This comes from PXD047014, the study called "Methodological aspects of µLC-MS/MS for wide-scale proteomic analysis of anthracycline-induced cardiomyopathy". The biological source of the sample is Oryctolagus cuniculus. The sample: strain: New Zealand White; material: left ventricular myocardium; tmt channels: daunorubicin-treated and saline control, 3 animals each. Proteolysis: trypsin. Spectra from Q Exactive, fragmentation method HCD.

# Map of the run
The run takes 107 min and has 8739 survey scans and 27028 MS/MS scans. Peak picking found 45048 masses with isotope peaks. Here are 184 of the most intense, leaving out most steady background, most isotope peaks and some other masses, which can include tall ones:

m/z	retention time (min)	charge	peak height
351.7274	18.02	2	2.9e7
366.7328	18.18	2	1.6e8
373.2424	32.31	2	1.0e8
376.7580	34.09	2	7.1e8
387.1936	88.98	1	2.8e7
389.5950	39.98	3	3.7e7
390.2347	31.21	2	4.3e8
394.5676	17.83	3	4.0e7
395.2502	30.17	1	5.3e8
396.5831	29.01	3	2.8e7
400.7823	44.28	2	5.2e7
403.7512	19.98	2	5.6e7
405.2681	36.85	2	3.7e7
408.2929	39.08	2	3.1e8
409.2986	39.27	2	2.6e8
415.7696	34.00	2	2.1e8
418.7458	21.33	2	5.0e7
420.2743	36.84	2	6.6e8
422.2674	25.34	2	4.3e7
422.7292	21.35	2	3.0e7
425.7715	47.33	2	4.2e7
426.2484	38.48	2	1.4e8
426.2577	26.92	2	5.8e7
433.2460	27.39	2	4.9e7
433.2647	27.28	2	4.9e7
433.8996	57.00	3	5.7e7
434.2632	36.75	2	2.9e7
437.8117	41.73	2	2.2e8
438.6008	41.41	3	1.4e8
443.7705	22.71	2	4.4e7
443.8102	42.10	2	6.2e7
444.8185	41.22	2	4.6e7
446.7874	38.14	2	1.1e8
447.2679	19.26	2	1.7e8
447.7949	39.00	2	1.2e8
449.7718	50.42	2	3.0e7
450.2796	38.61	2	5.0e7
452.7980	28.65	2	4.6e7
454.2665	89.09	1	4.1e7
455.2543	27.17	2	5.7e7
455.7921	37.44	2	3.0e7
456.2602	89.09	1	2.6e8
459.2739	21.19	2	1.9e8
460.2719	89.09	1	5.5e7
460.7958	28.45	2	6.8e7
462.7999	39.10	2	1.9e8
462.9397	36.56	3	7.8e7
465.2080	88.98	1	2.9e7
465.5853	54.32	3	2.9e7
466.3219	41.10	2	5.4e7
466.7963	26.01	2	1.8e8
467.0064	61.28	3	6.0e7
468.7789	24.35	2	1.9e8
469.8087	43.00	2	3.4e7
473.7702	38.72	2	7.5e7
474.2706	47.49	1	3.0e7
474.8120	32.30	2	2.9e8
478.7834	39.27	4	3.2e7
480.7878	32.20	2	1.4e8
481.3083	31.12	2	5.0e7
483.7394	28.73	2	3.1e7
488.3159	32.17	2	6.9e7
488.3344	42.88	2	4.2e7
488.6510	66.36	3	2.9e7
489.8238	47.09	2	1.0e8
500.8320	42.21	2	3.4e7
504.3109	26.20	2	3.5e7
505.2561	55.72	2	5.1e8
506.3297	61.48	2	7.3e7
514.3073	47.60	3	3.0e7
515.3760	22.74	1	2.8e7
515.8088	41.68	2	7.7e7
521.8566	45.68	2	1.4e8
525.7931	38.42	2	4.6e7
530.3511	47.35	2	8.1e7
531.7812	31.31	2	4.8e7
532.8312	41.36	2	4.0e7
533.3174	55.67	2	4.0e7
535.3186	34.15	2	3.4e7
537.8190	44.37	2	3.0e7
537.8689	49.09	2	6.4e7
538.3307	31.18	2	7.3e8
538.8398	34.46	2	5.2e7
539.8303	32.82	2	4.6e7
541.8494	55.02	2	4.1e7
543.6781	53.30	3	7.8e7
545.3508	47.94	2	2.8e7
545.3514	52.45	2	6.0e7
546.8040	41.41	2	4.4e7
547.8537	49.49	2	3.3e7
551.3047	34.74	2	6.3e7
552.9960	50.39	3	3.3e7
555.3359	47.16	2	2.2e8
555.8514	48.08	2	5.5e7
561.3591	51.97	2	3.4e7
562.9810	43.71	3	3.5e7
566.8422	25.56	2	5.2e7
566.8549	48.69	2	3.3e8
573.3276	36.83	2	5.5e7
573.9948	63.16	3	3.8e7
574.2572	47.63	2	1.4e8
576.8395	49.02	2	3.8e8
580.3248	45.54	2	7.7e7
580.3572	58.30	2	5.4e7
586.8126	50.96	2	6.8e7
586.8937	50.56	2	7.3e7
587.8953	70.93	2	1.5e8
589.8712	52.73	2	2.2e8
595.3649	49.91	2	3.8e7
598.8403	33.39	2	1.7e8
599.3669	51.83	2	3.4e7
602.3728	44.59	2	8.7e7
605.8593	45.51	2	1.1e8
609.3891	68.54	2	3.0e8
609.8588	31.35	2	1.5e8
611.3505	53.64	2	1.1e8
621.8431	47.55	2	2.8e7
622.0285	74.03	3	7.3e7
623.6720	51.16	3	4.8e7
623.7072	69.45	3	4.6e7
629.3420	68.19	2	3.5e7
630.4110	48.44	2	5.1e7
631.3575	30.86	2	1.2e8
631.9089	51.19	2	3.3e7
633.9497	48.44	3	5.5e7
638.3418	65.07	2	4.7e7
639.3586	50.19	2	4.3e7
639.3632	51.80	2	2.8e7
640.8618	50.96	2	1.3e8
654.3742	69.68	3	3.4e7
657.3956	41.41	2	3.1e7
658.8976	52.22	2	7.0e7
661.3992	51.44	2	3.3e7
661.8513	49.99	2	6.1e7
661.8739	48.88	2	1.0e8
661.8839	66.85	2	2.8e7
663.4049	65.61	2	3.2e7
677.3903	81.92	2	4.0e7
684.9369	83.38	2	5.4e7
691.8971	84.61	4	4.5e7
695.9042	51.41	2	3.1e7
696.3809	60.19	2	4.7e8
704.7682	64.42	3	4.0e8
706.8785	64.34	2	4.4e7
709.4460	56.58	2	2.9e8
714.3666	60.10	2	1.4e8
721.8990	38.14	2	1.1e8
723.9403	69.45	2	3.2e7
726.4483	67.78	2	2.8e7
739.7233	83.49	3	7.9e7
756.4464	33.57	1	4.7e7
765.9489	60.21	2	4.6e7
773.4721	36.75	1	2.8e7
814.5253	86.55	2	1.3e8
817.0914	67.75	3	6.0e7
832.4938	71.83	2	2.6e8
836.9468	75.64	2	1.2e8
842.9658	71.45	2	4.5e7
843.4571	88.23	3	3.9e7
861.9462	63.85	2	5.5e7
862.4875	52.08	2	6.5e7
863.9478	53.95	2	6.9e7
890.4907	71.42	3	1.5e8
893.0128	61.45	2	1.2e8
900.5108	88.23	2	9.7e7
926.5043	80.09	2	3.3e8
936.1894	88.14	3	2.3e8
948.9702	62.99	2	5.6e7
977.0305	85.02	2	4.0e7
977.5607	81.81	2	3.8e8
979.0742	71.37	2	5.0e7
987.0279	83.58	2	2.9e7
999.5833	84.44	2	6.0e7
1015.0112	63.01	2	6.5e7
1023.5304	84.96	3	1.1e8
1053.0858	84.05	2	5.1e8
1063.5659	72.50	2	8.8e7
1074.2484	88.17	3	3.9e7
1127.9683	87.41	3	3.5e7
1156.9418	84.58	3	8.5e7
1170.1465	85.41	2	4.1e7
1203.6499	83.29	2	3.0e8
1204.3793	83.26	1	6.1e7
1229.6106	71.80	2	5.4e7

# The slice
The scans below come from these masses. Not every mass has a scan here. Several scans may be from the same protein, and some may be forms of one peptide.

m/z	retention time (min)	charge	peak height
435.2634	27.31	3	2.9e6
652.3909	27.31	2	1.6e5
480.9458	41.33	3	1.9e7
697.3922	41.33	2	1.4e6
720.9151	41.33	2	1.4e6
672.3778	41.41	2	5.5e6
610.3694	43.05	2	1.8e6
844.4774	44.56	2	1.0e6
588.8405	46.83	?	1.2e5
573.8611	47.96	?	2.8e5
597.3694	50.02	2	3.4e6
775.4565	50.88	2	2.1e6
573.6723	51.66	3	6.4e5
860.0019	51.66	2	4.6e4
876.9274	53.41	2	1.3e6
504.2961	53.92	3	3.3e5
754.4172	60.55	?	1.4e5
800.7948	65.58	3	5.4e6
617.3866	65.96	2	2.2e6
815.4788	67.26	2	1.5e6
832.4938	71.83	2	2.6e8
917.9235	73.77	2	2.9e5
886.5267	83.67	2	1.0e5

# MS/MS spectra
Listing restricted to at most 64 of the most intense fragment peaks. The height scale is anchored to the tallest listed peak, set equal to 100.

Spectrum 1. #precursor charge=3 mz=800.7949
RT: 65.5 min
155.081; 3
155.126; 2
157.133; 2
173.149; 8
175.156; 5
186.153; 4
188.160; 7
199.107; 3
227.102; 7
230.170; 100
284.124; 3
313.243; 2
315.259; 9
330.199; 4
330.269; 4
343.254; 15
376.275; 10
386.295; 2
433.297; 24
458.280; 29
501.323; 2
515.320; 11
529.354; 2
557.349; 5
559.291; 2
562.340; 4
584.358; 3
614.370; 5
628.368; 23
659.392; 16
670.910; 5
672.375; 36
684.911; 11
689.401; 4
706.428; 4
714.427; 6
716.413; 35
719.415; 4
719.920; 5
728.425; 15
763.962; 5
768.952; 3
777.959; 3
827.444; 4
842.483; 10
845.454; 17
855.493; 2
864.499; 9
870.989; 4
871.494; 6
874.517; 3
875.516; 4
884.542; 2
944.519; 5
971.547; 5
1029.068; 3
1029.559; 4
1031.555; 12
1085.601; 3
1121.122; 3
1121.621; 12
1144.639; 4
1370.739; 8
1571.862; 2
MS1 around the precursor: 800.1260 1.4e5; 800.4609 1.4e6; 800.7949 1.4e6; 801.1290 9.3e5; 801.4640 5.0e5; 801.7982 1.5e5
Assigned peaks: 376.275 (y1 +K[TMT6plex]), 433.297 (y2 +G), 562.340 (y3 +E), 659.392 (y4 +P), 330.199 (y4²⁺), 716.413 (y5 +G), 845.454 (y6 +E), 944.519 (y7 +V), 1031.555 (y8 +S), 1144.639 (y9 +I), 1370.739 (y11 +PE), 864.499 (y12²⁺ +K[TMT6plex]), 971.547 (y14²⁺ +VD), 1029.068 (y15²⁺ +D), 343.254 (b1 +[TMT6plex]-L), 458.280 (b2 +D), 557.349 (b3 +V), 672.375 (b4 +D), 515.320 (b5²⁺ +K[TMT6plex]), 628.368 (b7²⁺ +PE), 684.911 (b8²⁺ +I), 728.425 (b9²⁺ +S), 777.959 (b10²⁺ +V), 842.483 (b11²⁺ +E), 870.989 (b12²⁺ +G), 827.444 (y6-H2O), 855.493 (y12-H2O²⁺), 719.415 (b9-H2O²⁺), 768.952 (b10-H2O²⁺), 315.259 (a1), 529.354 (a3), 155.081 (int(GP)), 199.107 (int(PE-CO)), 227.102 (int(PE)), 284.124 (int(EGP)), 584.358 (int(K[TMT6plex]PE)), 230.170 (tag ion), 719.920 (b9-H2O²⁺ isotope), 871.494 (b12²⁺ isotope)
Proposed peptide: [TMT6plex]-LDVDK[TMT6plex]PEISVEGPEGK[TMT6plex] via the M+1 peak (prob. 99%)

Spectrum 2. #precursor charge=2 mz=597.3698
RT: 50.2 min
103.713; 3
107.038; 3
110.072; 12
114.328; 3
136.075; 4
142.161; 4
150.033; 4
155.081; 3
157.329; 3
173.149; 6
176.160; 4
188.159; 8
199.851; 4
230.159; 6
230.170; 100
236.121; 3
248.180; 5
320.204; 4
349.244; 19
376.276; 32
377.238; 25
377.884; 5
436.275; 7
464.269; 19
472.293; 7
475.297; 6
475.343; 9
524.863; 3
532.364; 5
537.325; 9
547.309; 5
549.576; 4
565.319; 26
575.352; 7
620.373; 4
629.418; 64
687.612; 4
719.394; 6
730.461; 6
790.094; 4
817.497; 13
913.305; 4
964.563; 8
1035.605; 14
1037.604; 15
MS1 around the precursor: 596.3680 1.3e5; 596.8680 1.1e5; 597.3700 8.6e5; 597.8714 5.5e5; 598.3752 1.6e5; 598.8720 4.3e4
Assigned peaks: 376.276 (y1 +K[TMT6plex]), 475.343 (y2 +V), 532.364 (y3 +G), 629.418 (y4 +P), 730.461 (y5 +T), 817.497 (y6 +S), 377.238 (b1 +[TMT6plex]-F), 464.269 (b2 +S), 565.319 (b3 +T), 719.394 (b5 +PG), 547.309 (b3-H2O), 349.244 (a1), 436.275 (a2), 537.325 (a3), 155.081 (int(PG)), 230.170 (tag ion)
Proposed peptide: [TMT6plex]-FSTPGVK[TMT6plex] (prob. 99%)

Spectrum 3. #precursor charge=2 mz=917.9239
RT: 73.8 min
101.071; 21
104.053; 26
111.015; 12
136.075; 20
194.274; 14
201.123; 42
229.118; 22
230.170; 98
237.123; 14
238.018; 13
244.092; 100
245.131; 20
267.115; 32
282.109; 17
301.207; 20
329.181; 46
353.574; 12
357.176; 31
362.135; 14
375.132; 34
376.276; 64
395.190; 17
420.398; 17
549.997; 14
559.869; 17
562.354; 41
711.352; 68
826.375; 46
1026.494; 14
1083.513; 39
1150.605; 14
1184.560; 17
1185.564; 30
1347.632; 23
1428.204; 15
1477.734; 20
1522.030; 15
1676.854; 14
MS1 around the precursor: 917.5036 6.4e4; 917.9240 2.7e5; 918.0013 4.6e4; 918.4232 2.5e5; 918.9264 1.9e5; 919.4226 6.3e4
Assigned peaks: 376.276 (y1 +K[TMT6plex]), 562.354 (y2 +W), 711.352 (y3 +C[Methylthio]), 826.375 (y4 +D), 1026.494 (y6 +TV), 1083.513 (y7 +G), 1184.560 (y8 +T), 1347.632 (y9 +Y), 244.092 (b3 +GAD), 357.176 (b4 +I), 101.071 (a2), 329.181 (a4), 201.123 (int(TV)), 229.118 (int(DI)), 245.131 (int(IM)), 104.053 (immonium M), 136.075 (immonium Y), 230.170 (tag ion)
Proposed peptide: GADIMYTGTVDC[Methylthio]WK[TMT6plex] (prob. 99%)

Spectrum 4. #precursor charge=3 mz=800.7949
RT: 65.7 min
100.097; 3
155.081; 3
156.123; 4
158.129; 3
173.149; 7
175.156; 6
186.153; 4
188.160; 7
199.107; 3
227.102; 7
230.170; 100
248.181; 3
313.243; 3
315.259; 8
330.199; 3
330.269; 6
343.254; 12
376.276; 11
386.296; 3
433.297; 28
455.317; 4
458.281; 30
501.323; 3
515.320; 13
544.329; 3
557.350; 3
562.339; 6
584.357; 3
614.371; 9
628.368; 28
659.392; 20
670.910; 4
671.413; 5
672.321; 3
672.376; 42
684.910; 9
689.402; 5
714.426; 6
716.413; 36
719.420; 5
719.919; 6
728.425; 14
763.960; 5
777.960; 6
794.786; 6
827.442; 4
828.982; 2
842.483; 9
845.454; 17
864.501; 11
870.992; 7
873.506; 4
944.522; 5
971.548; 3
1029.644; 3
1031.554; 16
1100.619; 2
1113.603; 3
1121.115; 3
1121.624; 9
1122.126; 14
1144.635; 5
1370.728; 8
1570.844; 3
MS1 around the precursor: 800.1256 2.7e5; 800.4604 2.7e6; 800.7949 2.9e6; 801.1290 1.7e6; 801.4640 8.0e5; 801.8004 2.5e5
Assigned peaks: 376.276 (y1 +K[TMT6plex]), 433.297 (y2 +G), 562.339 (y3 +E), 659.392 (y4 +P), 330.199 (y4²⁺), 716.413 (y5 +G), 845.454 (y6 +E), 944.522 (y7 +V), 1031.554 (y8 +S), 1144.635 (y9 +I), 1370.728 (y11 +PE), 864.501 (y12²⁺ +K[TMT6plex]), 971.548 (y14²⁺ +VD), 343.254 (b1 +[TMT6plex]-L), 458.281 (b2 +D), 557.350 (b3 +V), 672.376 (b4 +D), 515.320 (b5²⁺ +K[TMT6plex]), 628.368 (b7²⁺ +PE), 684.910 (b8²⁺ +I), 728.425 (b9²⁺ +S), 777.960 (b10²⁺ +V), 842.483 (b11²⁺ +E), 870.992 (b12²⁺ +G), 544.329 (y3-H2O), 827.442 (y6-H2O), 719.420 (b9-H2O²⁺), 719.919 (b9-NH3²⁺), 315.259 (a1), 794.786 (p-NH3³⁺), 155.081 (int(GP)), 199.107 (int(PE-CO)), 227.102 (int(PE)), 455.317 (int(K[TMT6plex]P)), 584.357 (int(K[TMT6plex]PE)), 230.170 (tag ion)
Proposed peptide: [TMT6plex]-LDVDK[TMT6plex]PEISVEGPEGK[TMT6plex] via the M+1 peak (prob. 99%)

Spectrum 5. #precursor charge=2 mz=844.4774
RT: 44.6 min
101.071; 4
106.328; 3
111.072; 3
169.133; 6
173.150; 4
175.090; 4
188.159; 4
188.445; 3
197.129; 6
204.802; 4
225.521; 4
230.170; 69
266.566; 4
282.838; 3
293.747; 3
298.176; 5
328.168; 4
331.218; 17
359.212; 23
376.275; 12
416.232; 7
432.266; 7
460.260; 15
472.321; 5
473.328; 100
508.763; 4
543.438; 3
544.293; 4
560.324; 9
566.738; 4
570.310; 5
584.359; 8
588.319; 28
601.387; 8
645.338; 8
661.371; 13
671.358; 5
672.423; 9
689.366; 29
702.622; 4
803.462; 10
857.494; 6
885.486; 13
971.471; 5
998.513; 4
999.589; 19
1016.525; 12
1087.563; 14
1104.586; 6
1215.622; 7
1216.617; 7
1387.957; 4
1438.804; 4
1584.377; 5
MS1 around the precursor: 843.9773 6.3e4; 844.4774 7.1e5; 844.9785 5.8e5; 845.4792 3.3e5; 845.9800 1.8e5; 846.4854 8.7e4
Assigned peaks: 376.275 (y1 +K[TMT6plex]), 473.328 (y2 +P), 601.387 (y3 +Q), 672.423 (y4 +A), 803.462 (y5 +M), 999.589 (y7 +PV), 359.212 (b1 +[TMT6plex]-E), 460.260 (b2 +T), 588.319 (b3 +Q), 689.366 (b4 +T), 885.486 (b6 +PV), 1016.525 (b7 +M), 1087.563 (b8 +A), 1215.622 (b9 +Q), 584.359 (y3-NH3), 570.310 (b3-H2O), 671.358 (b4-H2O), 998.513 (b7-H2O), 331.218 (a1), 432.266 (a2), 560.324 (a3), 661.371 (a4), 857.494 (a6), 169.133 (int(PV-CO)), 197.129 (int(PV)), 298.176 (int(TPV)), 328.168 (int(PVM)), 101.071 (immonium Q), 230.170 (tag ion), 1216.617 (b9 isotope)
Proposed peptide: [TMT6plex]-ETQTPVMAQPK[TMT6plex] (prob. 99%)

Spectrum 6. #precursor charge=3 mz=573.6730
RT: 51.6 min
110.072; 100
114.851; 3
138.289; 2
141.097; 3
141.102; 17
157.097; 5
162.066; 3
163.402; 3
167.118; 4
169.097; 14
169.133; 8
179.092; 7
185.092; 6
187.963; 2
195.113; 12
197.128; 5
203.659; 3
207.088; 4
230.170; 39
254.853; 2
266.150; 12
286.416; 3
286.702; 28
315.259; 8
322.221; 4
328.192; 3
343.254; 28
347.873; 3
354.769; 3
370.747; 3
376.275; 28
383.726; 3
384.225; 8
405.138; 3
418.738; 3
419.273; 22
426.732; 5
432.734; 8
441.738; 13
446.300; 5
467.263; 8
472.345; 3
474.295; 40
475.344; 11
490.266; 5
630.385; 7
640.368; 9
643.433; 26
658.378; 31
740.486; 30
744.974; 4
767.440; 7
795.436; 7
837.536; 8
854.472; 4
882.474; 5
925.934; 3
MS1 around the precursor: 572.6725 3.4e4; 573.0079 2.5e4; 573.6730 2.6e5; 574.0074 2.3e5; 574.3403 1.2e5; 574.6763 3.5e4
Assigned peaks: 376.275 (y1 +K[TMT6plex]), 475.344 (y2 +V), 286.702 (y3²⁺ +P), 643.433 (y4 +A), 322.221 (y4²⁺), 740.486 (y5 +P), 370.747 (y5²⁺), 837.536 (y6 +P), 419.273 (y6²⁺), 343.254 (b1 +[TMT6plex]-L), 474.295 (b2 +M), 658.378 (b4 +PS), 795.436 (b5 +H), 882.474 (b6 +S), 441.738 (b6²⁺), 490.266 (b7²⁺ +P), 640.368 (b4-H2O), 432.734 (b6-H2O²⁺), 315.259 (a1), 446.300 (a2), 630.385 (a4), 767.440 (a5), 854.472 (a6), 141.102 (int(PA-CO)), 157.097 (int(PS-CO)), 167.118 (int(PP-CO)), 169.097 (int(PA)), 169.133 (int(PV-CO)), 185.092 (int(PS)), 195.113 (int(PP)), 197.128 (int(PV)), 266.150 (int(PPA)), 110.072 (immonium H), 230.170 (tag ion)
Proposed peptide: [TMT6plex]-LMPSHSPPAPVK[TMT6plex] (prob. 99%)

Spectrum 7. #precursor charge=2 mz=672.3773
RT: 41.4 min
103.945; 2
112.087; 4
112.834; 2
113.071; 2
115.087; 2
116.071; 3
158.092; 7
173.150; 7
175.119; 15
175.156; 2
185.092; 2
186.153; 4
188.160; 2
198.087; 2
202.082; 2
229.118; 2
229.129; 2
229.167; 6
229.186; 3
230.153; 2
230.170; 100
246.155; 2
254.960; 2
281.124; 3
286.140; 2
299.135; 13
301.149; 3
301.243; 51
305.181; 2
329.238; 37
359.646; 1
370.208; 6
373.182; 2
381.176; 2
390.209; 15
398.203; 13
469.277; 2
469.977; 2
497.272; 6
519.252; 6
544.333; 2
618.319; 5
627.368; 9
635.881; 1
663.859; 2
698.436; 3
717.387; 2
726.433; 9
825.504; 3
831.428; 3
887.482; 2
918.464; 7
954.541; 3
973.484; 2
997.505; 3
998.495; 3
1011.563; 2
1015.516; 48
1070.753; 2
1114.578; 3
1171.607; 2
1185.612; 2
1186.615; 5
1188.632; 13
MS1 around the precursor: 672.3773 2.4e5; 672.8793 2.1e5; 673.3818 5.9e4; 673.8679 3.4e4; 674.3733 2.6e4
Assigned peaks: 175.119 (y1 +R), 246.155 (y2 +A), 390.209 (y4 +GS), 519.252 (y5 +E), 618.319 (y6 +V), 717.387 (y7 +V), 831.428 (y8 +N), 918.464 (y9 +S), 1015.516 (y10 +P), 329.238 (b1 +[TMT6plex]-V), 627.368 (b4 +PSN), 726.433 (b5 +V), 825.504 (b6 +V), 954.541 (b7 +E), 1011.563 (b8 +G), 158.092 (y1-NH3), 229.129 (y2-NH3), 373.182 (y4-NH3), 301.149 (y6-NH3²⁺), 997.505 (y10-H2O), 998.495 (y10-NH3), 301.243 (a1), 698.436 (a5), 663.859 (p-NH3²⁺), 185.092 (int(PS)), 202.082 (int(SN)), 229.118 (int(VE)), 281.124 (int(PSN-H2O)), 286.140 (int(VEG)), 299.135 (int(PSN)), 398.203 (int(PSNV)), 497.272 (int(PSNVV)), 112.087 (immonium R-NH3), 230.170 (tag ion)
Proposed peptide: [TMT6plex]-VPSNVVEGSAR (prob. 99%)

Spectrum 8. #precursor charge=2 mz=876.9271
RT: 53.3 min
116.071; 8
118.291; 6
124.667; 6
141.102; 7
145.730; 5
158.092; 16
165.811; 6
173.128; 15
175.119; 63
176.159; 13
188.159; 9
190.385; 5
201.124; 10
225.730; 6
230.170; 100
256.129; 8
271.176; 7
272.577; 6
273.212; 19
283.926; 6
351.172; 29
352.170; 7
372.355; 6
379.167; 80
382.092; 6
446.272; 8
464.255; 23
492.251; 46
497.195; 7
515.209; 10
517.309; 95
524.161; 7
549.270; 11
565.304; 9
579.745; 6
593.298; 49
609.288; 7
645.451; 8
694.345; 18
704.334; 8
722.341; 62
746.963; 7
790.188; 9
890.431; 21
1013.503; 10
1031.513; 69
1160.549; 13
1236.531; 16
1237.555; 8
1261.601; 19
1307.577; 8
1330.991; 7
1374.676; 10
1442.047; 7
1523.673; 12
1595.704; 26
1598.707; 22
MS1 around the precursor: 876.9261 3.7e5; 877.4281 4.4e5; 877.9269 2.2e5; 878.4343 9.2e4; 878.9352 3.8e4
Assigned peaks: 175.119 (y1 +R), 446.272 (y4 +ASI), 517.309 (y5 +A), 1031.513 (y11), 1160.549 (y12 +E), 1261.601 (y13 +T), 1374.676 (y14 +L), 379.167 (b1 +[TMT6plex]-C[Methylthio]), 492.251 (b2 +L), 593.298 (b3 +T), 722.341 (b4 +E), 890.431 (b6 +PA), 1307.577 (b11), 158.092 (y1-NH3), 271.176 (y2-NH3), 1013.503 (y11-H2O), 704.334 (b4-H2O), 351.172 (a1), 464.255 (a2), 565.304 (a3), 694.345 (a4), 173.128 (int(SI-CO)), 201.124 (int(SI)), 256.129 (int(PAS)), 515.209 (int(PASGSD)), 230.170 (tag ion)
Proposed peptide: [TMT6plex]-C[Methylthio]LTEPASGSDAASIR (prob. 99%)

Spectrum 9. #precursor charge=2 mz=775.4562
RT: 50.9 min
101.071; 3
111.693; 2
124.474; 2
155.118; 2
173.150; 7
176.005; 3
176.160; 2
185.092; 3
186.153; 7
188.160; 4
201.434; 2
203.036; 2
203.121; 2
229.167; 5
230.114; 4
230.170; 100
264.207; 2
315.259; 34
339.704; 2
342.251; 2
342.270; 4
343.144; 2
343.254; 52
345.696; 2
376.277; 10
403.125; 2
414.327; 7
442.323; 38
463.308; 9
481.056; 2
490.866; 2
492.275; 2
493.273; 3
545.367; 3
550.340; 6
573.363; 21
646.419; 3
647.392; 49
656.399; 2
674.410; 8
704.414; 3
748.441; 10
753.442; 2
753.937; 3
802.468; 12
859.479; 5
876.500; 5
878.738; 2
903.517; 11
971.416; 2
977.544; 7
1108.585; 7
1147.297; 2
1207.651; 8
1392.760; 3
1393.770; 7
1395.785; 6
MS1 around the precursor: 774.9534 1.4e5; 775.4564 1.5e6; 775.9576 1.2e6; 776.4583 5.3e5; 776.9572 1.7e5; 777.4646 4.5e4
Assigned peaks: 376.277 (y1 +K[TMT6plex]), 463.308 (y2 +S), 550.340 (y3 +S), 647.392 (y4 +P), 748.441 (y5 +T), 876.500 (y6 +Q), 977.544 (y7 +T), 1108.585 (y8 +M), 1207.651 (y9 +V), 343.254 (b1 +[TMT6plex]-I), 442.323 (b2 +V), 573.363 (b3 +M), 674.410 (b4 +T), 802.468 (b5 +Q), 903.517 (b6 +T), 859.479 (y6-NH3), 656.399 (b4-H2O), 315.259 (a1), 414.327 (a2), 545.367 (a3), 646.419 (a4), 185.092 (int(PS)), 230.114 (int(TQ)), 101.071 (immonium Q), 230.170 (tag ion)
Proposed peptide: [TMT6plex]-IVMTQTPSSK[TMT6plex] (prob. 99%)

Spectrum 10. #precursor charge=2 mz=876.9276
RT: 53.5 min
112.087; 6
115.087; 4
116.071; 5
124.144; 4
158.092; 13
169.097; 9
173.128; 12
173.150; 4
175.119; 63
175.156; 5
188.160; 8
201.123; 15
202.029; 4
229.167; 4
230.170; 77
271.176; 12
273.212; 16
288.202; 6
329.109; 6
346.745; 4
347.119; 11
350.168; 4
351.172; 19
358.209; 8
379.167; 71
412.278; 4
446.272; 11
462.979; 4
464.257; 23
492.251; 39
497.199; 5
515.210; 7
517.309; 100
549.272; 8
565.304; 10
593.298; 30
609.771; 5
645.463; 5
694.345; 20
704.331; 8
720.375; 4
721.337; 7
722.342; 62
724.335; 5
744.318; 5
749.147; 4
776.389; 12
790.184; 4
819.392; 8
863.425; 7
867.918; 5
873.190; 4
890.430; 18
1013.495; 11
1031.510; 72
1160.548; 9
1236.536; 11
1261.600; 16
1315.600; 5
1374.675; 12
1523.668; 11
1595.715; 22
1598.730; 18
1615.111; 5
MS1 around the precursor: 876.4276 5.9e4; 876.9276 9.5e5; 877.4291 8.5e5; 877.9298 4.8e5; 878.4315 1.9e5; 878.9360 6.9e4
The same precursor as scan 8 and at about the same time. Shared peaks include scan 8's b6, y1, y4, y5, y11, y12, y13 and y14.
Assigned peaks: 175.119 (y1 +R), 288.202 (y2 +I), 446.272 (y4 +AS), 517.309 (y5 +A), 776.389 (y8 +GSD), 863.425 (y9 +S), 1031.510 (y11 +PA), 1160.548 (y12 +E), 1261.600 (y13 +T), 1374.675 (y14 +L), 379.167 (b1 +[TMT6plex]-C[Methylthio]), 492.251 (b2 +L), 593.298 (b3 +T), 722.342 (b4 +E), 819.392 (b5 +P), 890.430 (b6 +A), 1236.536 (b10), 158.092 (y1-NH3), 271.176 (y2-NH3), 358.209 (y3-NH3), 1013.495 (y11-H2O), 704.331 (b4-H2O), 351.172 (a1), 464.257 (a2), 565.304 (a3), 694.345 (a4), 867.918 (p-H2O²⁺), 169.097 (int(PA)), 173.128 (int(SI-CO)), 201.123 (int(SI)), 347.119 (int(SGSD)), 515.210 (int(PASGSD)), 112.087 (immonium R-NH3), 230.170 (tag ion)
Proposed peptide: [TMT6plex]-C[Methylthio]LTEPASGSDAASIR (prob. 99%)

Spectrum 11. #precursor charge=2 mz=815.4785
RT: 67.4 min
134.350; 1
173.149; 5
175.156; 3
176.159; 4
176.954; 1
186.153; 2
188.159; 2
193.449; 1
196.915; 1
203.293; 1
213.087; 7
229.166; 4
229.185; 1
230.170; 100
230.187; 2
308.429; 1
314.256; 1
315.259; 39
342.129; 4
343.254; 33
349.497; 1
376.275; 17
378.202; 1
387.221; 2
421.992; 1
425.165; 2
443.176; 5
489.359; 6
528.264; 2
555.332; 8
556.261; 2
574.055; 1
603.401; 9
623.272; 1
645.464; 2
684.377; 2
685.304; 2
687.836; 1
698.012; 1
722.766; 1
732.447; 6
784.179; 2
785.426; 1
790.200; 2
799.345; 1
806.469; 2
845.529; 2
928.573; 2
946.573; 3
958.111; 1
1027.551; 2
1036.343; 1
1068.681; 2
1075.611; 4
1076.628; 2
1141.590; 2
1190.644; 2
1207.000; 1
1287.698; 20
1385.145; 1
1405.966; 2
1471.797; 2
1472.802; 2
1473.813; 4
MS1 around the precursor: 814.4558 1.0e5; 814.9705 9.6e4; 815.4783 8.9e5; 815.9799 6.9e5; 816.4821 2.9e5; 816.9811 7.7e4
Assigned peaks: 376.275 (y1 +K[TMT6plex]), 489.359 (y2 +L), 603.401 (y3 +N), 732.447 (y4 +E), 845.529 (y5 +L), 946.573 (y6 +T), 1075.611 (y7 +E), 1190.644 (y8 +D), 1287.698 (y9 +P), 343.254 (b1 +[TMT6plex]-I), 555.332 (b3 +PD), 684.377 (b4 +E), 785.426 (b5 +T), 1027.551 (b7 +LE), 1141.590 (b8 +N), 928.573 (y6-H2O), 315.259 (a1), 806.469 (p-H2O²⁺), 213.087 (int(PD)), 342.129 (int(PDE)), 443.176 (int(PDET)), 556.261 (int(PDETL)), 685.304 (int(PDETLE)), 230.170 (tag ion)
Proposed peptide: [TMT6plex]-IPDETLENLK[TMT6plex] (prob. 99%)

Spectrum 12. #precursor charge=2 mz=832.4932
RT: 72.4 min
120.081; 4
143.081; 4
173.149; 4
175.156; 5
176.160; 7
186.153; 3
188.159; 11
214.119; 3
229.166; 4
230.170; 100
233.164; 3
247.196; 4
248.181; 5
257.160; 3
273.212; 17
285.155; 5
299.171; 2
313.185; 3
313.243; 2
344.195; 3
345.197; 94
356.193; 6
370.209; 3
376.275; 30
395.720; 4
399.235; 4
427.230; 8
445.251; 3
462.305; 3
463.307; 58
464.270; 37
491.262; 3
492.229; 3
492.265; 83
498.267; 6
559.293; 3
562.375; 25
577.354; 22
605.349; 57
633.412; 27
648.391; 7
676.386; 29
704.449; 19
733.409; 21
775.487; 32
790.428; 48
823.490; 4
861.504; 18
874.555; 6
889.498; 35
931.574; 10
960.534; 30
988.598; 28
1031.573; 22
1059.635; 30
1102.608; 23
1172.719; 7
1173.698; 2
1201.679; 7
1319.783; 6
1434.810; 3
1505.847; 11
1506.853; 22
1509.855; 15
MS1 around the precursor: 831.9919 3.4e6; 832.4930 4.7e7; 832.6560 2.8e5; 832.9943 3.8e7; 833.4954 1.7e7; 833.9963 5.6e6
Assigned peaks: 376.275 (y1 +K[TMT6plex]), 463.307 (y2 +S), 562.375 (y3 +V), 633.412 (y4 +A), 704.449 (y5 +A), 775.487 (y6 +A), 874.555 (y7 +V), 931.574 (y8 +G), 988.598 (y9 +G), 1059.635 (y10 +A), 1172.719 (y11 +L), 1319.783 (y12 +F), 345.197 (b1 +[TMT6plex]-D), 492.265 (b2 +F), 605.349 (b3 +L), 676.386 (b4 +A), 733.409 (b5 +G), 790.428 (b6 +G), 889.498 (b7 +V), 960.534 (b8 +A), 1031.573 (b9 +A), 1102.608 (b10 +A), 1201.679 (b11 +V), 464.270 (a2), 577.354 (a3), 648.391 (a4), 861.504 (a7), 823.490 (p-H2O²⁺), 143.081 (int(AA)), 214.119 (int(GGV)), 285.155 (int(AGGV)), 299.171 (int(LAGG)), 313.185 (int(VAAA)), 120.081 (immonium F), 230.170 (tag ion)
Proposed peptide: [TMT6plex]-DFLAGGVAAAVSK[TMT6plex] (prob. 99%)

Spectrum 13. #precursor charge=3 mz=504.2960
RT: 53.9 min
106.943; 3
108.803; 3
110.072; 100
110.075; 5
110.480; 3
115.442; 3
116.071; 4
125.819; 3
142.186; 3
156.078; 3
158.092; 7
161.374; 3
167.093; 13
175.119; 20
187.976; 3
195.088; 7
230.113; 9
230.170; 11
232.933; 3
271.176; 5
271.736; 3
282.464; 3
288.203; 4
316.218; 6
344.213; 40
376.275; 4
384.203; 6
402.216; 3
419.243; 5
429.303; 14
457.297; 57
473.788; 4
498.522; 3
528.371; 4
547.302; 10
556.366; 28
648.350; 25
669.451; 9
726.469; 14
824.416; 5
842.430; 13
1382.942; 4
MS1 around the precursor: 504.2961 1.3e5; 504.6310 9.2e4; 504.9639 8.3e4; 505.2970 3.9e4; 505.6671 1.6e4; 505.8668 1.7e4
Assigned peaks: 175.119 (y1 +R), 288.203 (y2 +L), 419.243 (y3 +M), 547.302 (y4 +Q), 648.350 (y5 +T), 842.430 (y7 +GH), 344.213 (b1 +[TMT6plex]-N), 457.297 (b2 +L), 556.366 (b3 +V), 669.451 (b4 +I), 726.469 (b5 +G), 158.092 (y1-NH3), 271.176 (y2-NH3), 402.216 (y3-NH3), 384.203 (y6-H2O²⁺), 824.416 (y7-H2O), 473.788 (b7-H2O²⁺), 316.218 (a1), 429.303 (a2), 528.371 (a3), 167.093 (int(GH-CO)), 195.088 (int(GH)), 230.113 (int(TQ)), 110.072 (immonium H), 230.170 (tag ion)
Proposed peptide: [TMT6plex]-NLVIGHTQMLR (prob. 99%)

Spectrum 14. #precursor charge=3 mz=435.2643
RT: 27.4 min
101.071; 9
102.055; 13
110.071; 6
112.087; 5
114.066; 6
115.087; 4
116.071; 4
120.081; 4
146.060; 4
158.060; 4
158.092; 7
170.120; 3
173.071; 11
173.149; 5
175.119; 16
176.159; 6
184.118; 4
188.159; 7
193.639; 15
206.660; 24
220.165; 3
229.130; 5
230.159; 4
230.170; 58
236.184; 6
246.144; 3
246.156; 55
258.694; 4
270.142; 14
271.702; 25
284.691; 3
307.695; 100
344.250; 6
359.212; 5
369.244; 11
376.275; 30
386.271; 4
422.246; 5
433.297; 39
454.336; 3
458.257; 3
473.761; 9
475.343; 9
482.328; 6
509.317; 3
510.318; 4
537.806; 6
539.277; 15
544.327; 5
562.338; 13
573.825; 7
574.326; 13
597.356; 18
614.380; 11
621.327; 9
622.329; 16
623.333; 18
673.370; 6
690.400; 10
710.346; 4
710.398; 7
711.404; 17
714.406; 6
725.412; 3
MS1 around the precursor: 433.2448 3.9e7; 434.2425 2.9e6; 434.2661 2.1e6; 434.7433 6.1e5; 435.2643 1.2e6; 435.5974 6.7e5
Assigned peaks: 376.275 (y1 +K[TMT6plex]), 433.297 (y2 +G), 562.338 (y3 +E), 690.400 (y4 +Q), 386.271 (b1 +[TMT6plex]-R), 193.639 (b1²⁺), 614.380 (b3 +ID), 307.695 (b3²⁺), 544.327 (y3-H2O), 673.370 (y4-NH3), 482.328 (b2-NH3), 597.356 (b3-NH3), 725.412 (b4-NH3), 101.071 (immonium Q), 102.055 (immonium E), 112.087 (immonium R-NH3), 230.170 (tag ion)
Proposed peptide: [TMT6plex]-RIDQEGK[TMT6plex] (prob. 95%)

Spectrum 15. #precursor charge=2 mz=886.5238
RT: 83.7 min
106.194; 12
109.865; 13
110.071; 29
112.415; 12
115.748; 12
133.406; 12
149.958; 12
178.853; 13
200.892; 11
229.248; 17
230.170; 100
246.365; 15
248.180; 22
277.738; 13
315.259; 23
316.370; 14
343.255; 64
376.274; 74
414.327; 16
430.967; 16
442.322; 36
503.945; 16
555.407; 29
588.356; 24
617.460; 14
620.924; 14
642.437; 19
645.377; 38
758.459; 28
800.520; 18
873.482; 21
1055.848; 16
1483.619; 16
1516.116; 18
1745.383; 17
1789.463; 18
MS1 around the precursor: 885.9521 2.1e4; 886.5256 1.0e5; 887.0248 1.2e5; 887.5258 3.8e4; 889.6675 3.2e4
Assigned peaks: 376.274 (y1 +K[TMT6plex]), 588.356 (y3 +PD), 645.377 (y4 +G), 758.459 (y5 +L), 873.482 (y6 +D), 343.255 (b1 +[TMT6plex]-L), 442.322 (b2 +V), 555.407 (b3 +L), 642.437 (b4 +S), 315.259 (a1), 414.327 (a2), 230.170 (tag ion)
Proposed peptide: [TMT6plex]-LVLSWADLGPDK[TMT6plex] (prob. 99%)

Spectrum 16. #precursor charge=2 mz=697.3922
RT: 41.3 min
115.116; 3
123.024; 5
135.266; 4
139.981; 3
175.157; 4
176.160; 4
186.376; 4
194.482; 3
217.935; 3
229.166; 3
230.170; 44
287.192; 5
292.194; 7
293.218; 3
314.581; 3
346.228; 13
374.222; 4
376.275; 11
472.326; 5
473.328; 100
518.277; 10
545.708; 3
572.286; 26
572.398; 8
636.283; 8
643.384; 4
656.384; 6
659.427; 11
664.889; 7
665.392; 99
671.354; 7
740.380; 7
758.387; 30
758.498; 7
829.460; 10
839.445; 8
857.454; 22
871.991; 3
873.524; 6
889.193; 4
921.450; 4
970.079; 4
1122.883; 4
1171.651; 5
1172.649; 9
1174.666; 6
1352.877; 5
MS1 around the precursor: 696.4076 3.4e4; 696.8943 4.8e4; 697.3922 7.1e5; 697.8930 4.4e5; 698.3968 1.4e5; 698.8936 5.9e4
Assigned peaks: 376.275 (y1 +K[TMT6plex]), 473.328 (y2 +P), 572.398 (y3 +V), 659.427 (y4 +S), 758.498 (y5 +V), 873.524 (y6 +D), 287.192 (b1 +[TMT6plex]-G), 374.222 (b2 +S), 636.283 (b4 +M[Oxidation]D), 921.450 (b7 +VSV), 572.286 (b4-CH4SO), 671.354 (b5-CH4SO), 758.387 (b6-CH4SO), 857.454 (b7-CH4SO), 346.228 (a2), 665.392 (p-CH4SO²⁺), 230.170 (tag ion)
Proposed peptide: [TMT6plex]-GSM[Oxidation]DVSVPK[TMT6plex] (prob. 99%)

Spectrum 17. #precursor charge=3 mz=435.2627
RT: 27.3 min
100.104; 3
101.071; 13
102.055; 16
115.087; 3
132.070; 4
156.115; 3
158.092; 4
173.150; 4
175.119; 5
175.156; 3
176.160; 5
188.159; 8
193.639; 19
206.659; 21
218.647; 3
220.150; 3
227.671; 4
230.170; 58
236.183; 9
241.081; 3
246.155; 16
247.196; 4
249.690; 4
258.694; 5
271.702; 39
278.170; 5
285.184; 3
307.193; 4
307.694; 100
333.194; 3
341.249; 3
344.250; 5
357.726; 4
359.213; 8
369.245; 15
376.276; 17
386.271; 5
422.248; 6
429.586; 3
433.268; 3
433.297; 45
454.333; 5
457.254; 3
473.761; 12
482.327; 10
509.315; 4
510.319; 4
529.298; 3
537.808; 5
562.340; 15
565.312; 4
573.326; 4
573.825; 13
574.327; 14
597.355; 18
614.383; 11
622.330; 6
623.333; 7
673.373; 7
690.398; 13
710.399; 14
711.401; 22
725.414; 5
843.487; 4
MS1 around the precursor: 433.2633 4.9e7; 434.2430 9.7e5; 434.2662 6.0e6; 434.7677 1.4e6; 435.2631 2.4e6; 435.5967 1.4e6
The same precursor as scan 14 and at about the same time. Recurring here: that scan's b1, b1²⁺, b3, b3²⁺, y1, y2, y3 and y4.
Assigned peaks: 376.276 (y1 +K[TMT6plex]), 433.297 (y2 +G), 562.340 (y3 +E), 690.398 (y4 +Q), 386.271 (b1 +[TMT6plex]-R), 193.639 (b1²⁺), 614.383 (b3 +ID), 307.694 (b3²⁺), 673.373 (y4-NH3), 482.327 (b2-NH3), 597.355 (b3-NH3), 725.414 (b4-NH3), 429.586 (p-NH3³⁺), 101.071 (immonium Q), 102.055 (immonium E), 230.170 (tag ion)
Proposed peptide: [TMT6plex]-RIDQEGK[TMT6plex] (prob. 99%)

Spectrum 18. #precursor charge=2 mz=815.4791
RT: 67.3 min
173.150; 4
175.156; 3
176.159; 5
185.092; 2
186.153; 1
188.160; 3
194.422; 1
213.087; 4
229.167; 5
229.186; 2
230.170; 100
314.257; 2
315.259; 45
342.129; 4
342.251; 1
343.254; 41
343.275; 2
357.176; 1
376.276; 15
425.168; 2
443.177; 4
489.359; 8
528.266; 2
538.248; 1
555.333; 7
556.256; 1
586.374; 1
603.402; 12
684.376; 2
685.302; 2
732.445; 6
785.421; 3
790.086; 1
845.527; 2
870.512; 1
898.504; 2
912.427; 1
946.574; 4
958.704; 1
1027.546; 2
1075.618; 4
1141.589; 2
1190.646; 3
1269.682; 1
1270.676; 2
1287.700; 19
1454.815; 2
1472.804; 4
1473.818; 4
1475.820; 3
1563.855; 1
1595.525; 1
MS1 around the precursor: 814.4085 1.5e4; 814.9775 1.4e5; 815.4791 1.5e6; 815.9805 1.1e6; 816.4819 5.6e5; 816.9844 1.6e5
The same precursor as scan 11 and at about the same time. Recurring here: that scan's y2, y3, y4, y5, y6, y7, y8 and y9.
Assigned peaks: 376.276 (y1 +K[TMT6plex]), 489.359 (y2 +L), 603.402 (y3 +N), 732.445 (y4 +E), 845.527 (y5 +L), 946.574 (y6 +T), 1075.618 (y7 +E), 1190.646 (y8 +D), 1287.700 (y9 +P), 343.254 (b1 +[TMT6plex]-I), 555.333 (b3 +PD), 684.376 (b4 +E), 785.421 (b5 +T), 898.504 (b6 +L), 1027.546 (b7 +E), 1141.589 (b8 +N), 586.374 (y3-NH3), 1269.682 (y9-H2O), 1270.676 (y9-NH3), 315.259 (a1), 870.512 (a6), 185.092 (int(PD-CO)), 213.087 (int(PD)), 342.129 (int(PDE)), 357.176 (int(LEN)), 443.177 (int(PDET)), 685.302 (int(PDETLE)), 230.170 (tag ion)
Proposed peptide: [TMT6plex]-IPDETLENLK[TMT6plex] (prob. 99%)

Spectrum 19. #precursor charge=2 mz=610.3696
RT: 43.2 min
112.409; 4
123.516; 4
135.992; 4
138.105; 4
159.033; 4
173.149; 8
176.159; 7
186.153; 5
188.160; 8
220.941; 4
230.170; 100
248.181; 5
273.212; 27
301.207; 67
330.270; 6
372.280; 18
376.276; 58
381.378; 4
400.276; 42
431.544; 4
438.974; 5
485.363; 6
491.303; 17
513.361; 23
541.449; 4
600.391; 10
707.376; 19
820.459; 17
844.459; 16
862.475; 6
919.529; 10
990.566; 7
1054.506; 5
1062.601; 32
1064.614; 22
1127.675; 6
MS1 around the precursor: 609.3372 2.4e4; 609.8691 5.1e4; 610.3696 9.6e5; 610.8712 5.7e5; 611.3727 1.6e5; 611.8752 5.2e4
Assigned peaks: 376.276 (y1 +K[TMT6plex]), 491.303 (y2 +D), 707.376 (y4 +SE), 820.459 (y5 +L), 919.529 (y6 +V), 301.207 (b1 +[TMT6plex]-A), 400.276 (b2 +V), 513.361 (b3 +L), 600.391 (b4 +S), 844.459 (b6 +ED), 273.212 (a1), 372.280 (a2), 485.363 (a3), 230.170 (tag ion)
Proposed peptide: [TMT6plex]-AVLSEDK[TMT6plex] (prob. 98%)

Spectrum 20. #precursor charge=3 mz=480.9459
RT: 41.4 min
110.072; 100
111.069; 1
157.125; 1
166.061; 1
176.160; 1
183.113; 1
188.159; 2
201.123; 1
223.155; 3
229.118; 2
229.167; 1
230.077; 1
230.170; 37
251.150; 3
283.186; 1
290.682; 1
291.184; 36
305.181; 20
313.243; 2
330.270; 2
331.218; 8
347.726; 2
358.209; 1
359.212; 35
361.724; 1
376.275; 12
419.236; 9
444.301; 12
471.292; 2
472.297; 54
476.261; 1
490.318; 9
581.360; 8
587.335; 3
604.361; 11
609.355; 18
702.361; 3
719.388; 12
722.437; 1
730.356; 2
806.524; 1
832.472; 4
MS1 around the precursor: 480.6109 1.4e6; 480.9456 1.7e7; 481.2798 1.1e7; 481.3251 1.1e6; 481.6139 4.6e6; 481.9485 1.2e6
Assigned peaks: 376.275 (y1 +K[TMT6plex]), 490.318 (y2 +N), 604.361 (y3 +N), 719.388 (y4 +D), 832.472 (y5 +L), 359.212 (b1 +[TMT6plex]-E), 472.297 (b2 +L), 609.355 (b3 +H), 305.181 (b3²⁺), 722.437 (b4 +L), 361.724 (b4²⁺), 419.236 (b5²⁺ +D), 476.261 (b6²⁺ +N), 587.335 (y3-NH3), 702.361 (y4-NH3), 331.218 (a1), 444.301 (a2), 581.360 (a3), 201.123 (int(LD-CO)), 223.155 (int(LH-CO)), 229.118 (int(LD)), 230.077 (int(DN)), 251.150 (int(LH)), 110.072 (immonium H), 230.170 (tag ion)
Proposed peptide: [TMT6plex]-ELHLDNNK[TMT6plex] (prob. 99%)

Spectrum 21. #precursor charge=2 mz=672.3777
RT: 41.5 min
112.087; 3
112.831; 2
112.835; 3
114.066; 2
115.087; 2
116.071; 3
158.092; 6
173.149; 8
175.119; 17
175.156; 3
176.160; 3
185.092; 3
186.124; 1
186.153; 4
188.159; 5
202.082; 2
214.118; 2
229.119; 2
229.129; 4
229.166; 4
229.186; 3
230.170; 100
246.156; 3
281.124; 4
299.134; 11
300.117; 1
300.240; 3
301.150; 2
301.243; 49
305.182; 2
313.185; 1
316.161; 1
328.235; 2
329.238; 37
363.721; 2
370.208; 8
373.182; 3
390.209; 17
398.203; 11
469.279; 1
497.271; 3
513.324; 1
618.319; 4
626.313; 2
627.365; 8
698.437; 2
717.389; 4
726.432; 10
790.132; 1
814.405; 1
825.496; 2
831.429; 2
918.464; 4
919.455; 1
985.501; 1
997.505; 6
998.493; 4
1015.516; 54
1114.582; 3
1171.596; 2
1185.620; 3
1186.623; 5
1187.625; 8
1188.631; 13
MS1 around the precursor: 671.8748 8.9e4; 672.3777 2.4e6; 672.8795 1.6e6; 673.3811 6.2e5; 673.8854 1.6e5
The same precursor as scan 7 and at about the same time. Shared peaks include scan 7's y1, y2, y4, y6, y7, y8, y9 and y10.
Assigned peaks: 175.119 (y1 +R), 246.156 (y2 +A), 390.209 (y4 +GS), 618.319 (y6 +VE), 717.389 (y7 +V), 831.429 (y8 +N), 918.464 (y9 +S), 1015.516 (y10 +P), 329.238 (b1 +[TMT6plex]-V), 513.324 (b3 +PS), 627.365 (b4 +N), 726.432 (b5 +V), 825.496 (b6 +V), 158.092 (y1-NH3), 229.129 (y2-NH3), 316.161 (y3-NH3), 373.182 (y4-NH3), 301.150 (y6-NH3²⁺), 814.405 (y8-NH3), 997.505 (y10-H2O), 998.493 (y10-NH3), 301.243 (a1), 698.437 (a5), 185.092 (int(PS)), 186.124 (int(NV-CO)), 202.082 (int(SN)), 214.118 (int(NV)), 229.119 (int(VE)), 281.124 (int(PSN-H2O)), 299.134 (int(PSN)), 313.185 (int(NVV)), 398.203 (int(PSNV)), 497.271 (int(PSNVV)), 626.313 (int(PSNVVE)), 112.087 (immonium R-NH3), 230.170 (tag ion)
Proposed peptide: [TMT6plex]-VPSNVVEGSAR (prob. 99%)

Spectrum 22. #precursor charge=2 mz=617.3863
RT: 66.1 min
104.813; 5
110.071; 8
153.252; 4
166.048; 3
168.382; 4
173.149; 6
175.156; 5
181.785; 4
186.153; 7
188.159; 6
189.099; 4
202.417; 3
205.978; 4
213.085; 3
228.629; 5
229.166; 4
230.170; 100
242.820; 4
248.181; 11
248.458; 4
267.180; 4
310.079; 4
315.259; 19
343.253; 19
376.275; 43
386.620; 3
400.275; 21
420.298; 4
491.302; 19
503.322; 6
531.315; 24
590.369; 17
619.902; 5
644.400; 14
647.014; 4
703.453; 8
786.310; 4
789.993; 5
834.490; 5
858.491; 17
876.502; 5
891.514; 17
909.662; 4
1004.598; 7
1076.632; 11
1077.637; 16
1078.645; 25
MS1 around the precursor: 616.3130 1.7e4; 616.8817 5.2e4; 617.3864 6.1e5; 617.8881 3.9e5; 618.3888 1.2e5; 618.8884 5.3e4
Assigned peaks: 376.275 (y1 +K[TMT6plex]), 491.302 (y2 +D), 590.369 (y3 +V), 703.453 (y4 +I), 834.490 (y5 +M), 891.514 (y6 +G), 343.253 (b1 +[TMT6plex]-L), 400.275 (b2 +G), 531.315 (b3 +M), 644.400 (b4 +I), 858.491 (b6 +VD), 315.259 (a1), 503.322 (a3), 230.170 (tag ion)
Proposed peptide: [TMT6plex]-LGMIVDK[TMT6plex] (prob. 99%)

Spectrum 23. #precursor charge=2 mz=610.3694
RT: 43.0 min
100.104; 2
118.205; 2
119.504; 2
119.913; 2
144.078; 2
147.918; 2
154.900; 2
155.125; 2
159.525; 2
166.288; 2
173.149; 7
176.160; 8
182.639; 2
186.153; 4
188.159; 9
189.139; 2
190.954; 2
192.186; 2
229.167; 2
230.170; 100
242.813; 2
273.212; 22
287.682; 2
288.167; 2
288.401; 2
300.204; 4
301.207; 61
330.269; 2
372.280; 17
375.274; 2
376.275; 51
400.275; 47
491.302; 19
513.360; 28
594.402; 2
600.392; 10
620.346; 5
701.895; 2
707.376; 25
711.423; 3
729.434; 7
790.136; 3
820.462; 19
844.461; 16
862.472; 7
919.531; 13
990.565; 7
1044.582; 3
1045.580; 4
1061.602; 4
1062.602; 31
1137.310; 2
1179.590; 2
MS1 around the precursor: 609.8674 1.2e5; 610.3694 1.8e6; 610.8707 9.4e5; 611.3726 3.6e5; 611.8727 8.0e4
Same precursor as scan 19 and at about the same time. Recurring here: that scan's b3, b4, b6, y1, y2, y4, y5 and y6.
Assigned peaks: 376.275 (y1 +K[TMT6plex]), 491.302 (y2 +D), 620.346 (y3 +E), 707.376 (y4 +S), 820.462 (y5 +L), 919.531 (y6 +V), 301.207 (b1 +[TMT6plex]-A), 400.275 (b2 +V), 513.360 (b3 +L), 600.392 (b4 +S), 729.434 (b5 +E), 844.461 (b6 +D), 711.423 (b5-H2O), 273.212 (a1), 372.280 (a2), 230.170 (tag ion)
Proposed peptide: [TMT6plex]-AVLSEDK[TMT6plex] (prob. 99%)

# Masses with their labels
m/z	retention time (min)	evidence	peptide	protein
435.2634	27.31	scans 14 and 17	[TMT6plex]-RIDQEGK[TMT6plex]	ACAD9
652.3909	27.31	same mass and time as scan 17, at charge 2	[TMT6plex]-RIDQEGK[TMT6plex]	ACAD9
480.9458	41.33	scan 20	[TMT6plex]-ELHLDNNK[TMT6plex]	DCN (or a close relative)
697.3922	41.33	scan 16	[TMT6plex]-GSM[Oxidation]DVSVPK[TMT6plex]	AHNAK nucleoprotein (G1U7K4)
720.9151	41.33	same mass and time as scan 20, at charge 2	[TMT6plex]-ELHLDNNK[TMT6plex]	DCN (or a close relative)
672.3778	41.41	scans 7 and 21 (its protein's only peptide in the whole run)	[TMT6plex]-VPSNVVEGSAR	Pregnancy zone protein (G1SQV9) (rests on one peptide)
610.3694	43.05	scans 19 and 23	[TMT6plex]-AVLSEDK[TMT6plex]	ACAD9
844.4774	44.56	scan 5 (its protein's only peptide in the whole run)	[TMT6plex]-ETQTPVMAQPK[TMT6plex]	DYNC1I2 (rests on one peptide)
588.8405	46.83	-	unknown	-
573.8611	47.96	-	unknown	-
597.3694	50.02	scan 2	[TMT6plex]-FSTPGVK[TMT6plex]	AHNAK nucleoprotein (G1U7K4)
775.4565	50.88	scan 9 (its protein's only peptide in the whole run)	[TMT6plex]-IVMTQTPSSK[TMT6plex]	Ig kappa chain V region K29-213 (P01696) (rests on one peptide)
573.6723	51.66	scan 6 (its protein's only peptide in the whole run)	[TMT6plex]-LMPSHSPPAPVK[TMT6plex]	C6orf136 (rests on one peptide)
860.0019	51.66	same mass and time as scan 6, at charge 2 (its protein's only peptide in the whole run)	[TMT6plex]-LMPSHSPPAPVK[TMT6plex]	C6orf136 (rests on one peptide)
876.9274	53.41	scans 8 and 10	[TMT6plex]-C[Methylthio]LTEPASGSDAASIR	ACAD9
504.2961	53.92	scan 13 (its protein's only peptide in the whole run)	[TMT6plex]-NLVIGHTQMLR	Complement C3 (G1SYK4) (rests on one peptide)
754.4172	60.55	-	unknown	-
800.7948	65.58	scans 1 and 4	[TMT6plex]-LDVDK[TMT6plex]PEISVEGPEGK[TMT6plex] via the M+1 peak	AHNAK nucleoprotein (G1U7K4)
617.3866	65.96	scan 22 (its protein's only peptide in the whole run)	[TMT6plex]-LGMIVDK[TMT6plex]	a variant or close relative of CALU (rests on one peptide)
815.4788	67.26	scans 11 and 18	[TMT6plex]-IPDETLENLK[TMT6plex]	ACAD9
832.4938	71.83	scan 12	[TMT6plex]-DFLAGGVAAAVSK[TMT6plex]	SLC25A4
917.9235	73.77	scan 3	GADIMYTGTVDC[Methylthio]WK[TMT6plex]	SLC25A4
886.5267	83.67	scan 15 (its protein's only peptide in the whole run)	[TMT6plex]-LVLSWADLGPDK[TMT6plex]	PXK (rests on one peptide)

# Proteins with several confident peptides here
- Scans 1, 2, 4 and 16: 3 peptides of AHNAK nucleoprotein (G1U7K4). These scans cover residues 337-343, 1491-1499 and 1845-1860 of its 2159 residues.
- Scans 3 and 12: 2 peptides of ADP/ATP translocase 1 (SLC25A4, O46373). These scans cover residues 11-23 and 246-259 of its 298 residues.
- Scans 8, 10, 11, 14, 17, 18, 19 and 23: 4 peptides of Complex I assembly factor ACAD9, mitochondrial (ACAD9, G1T1P3). These scans cover residues 86-102, 179-193 and 196-202 of its 621 residues.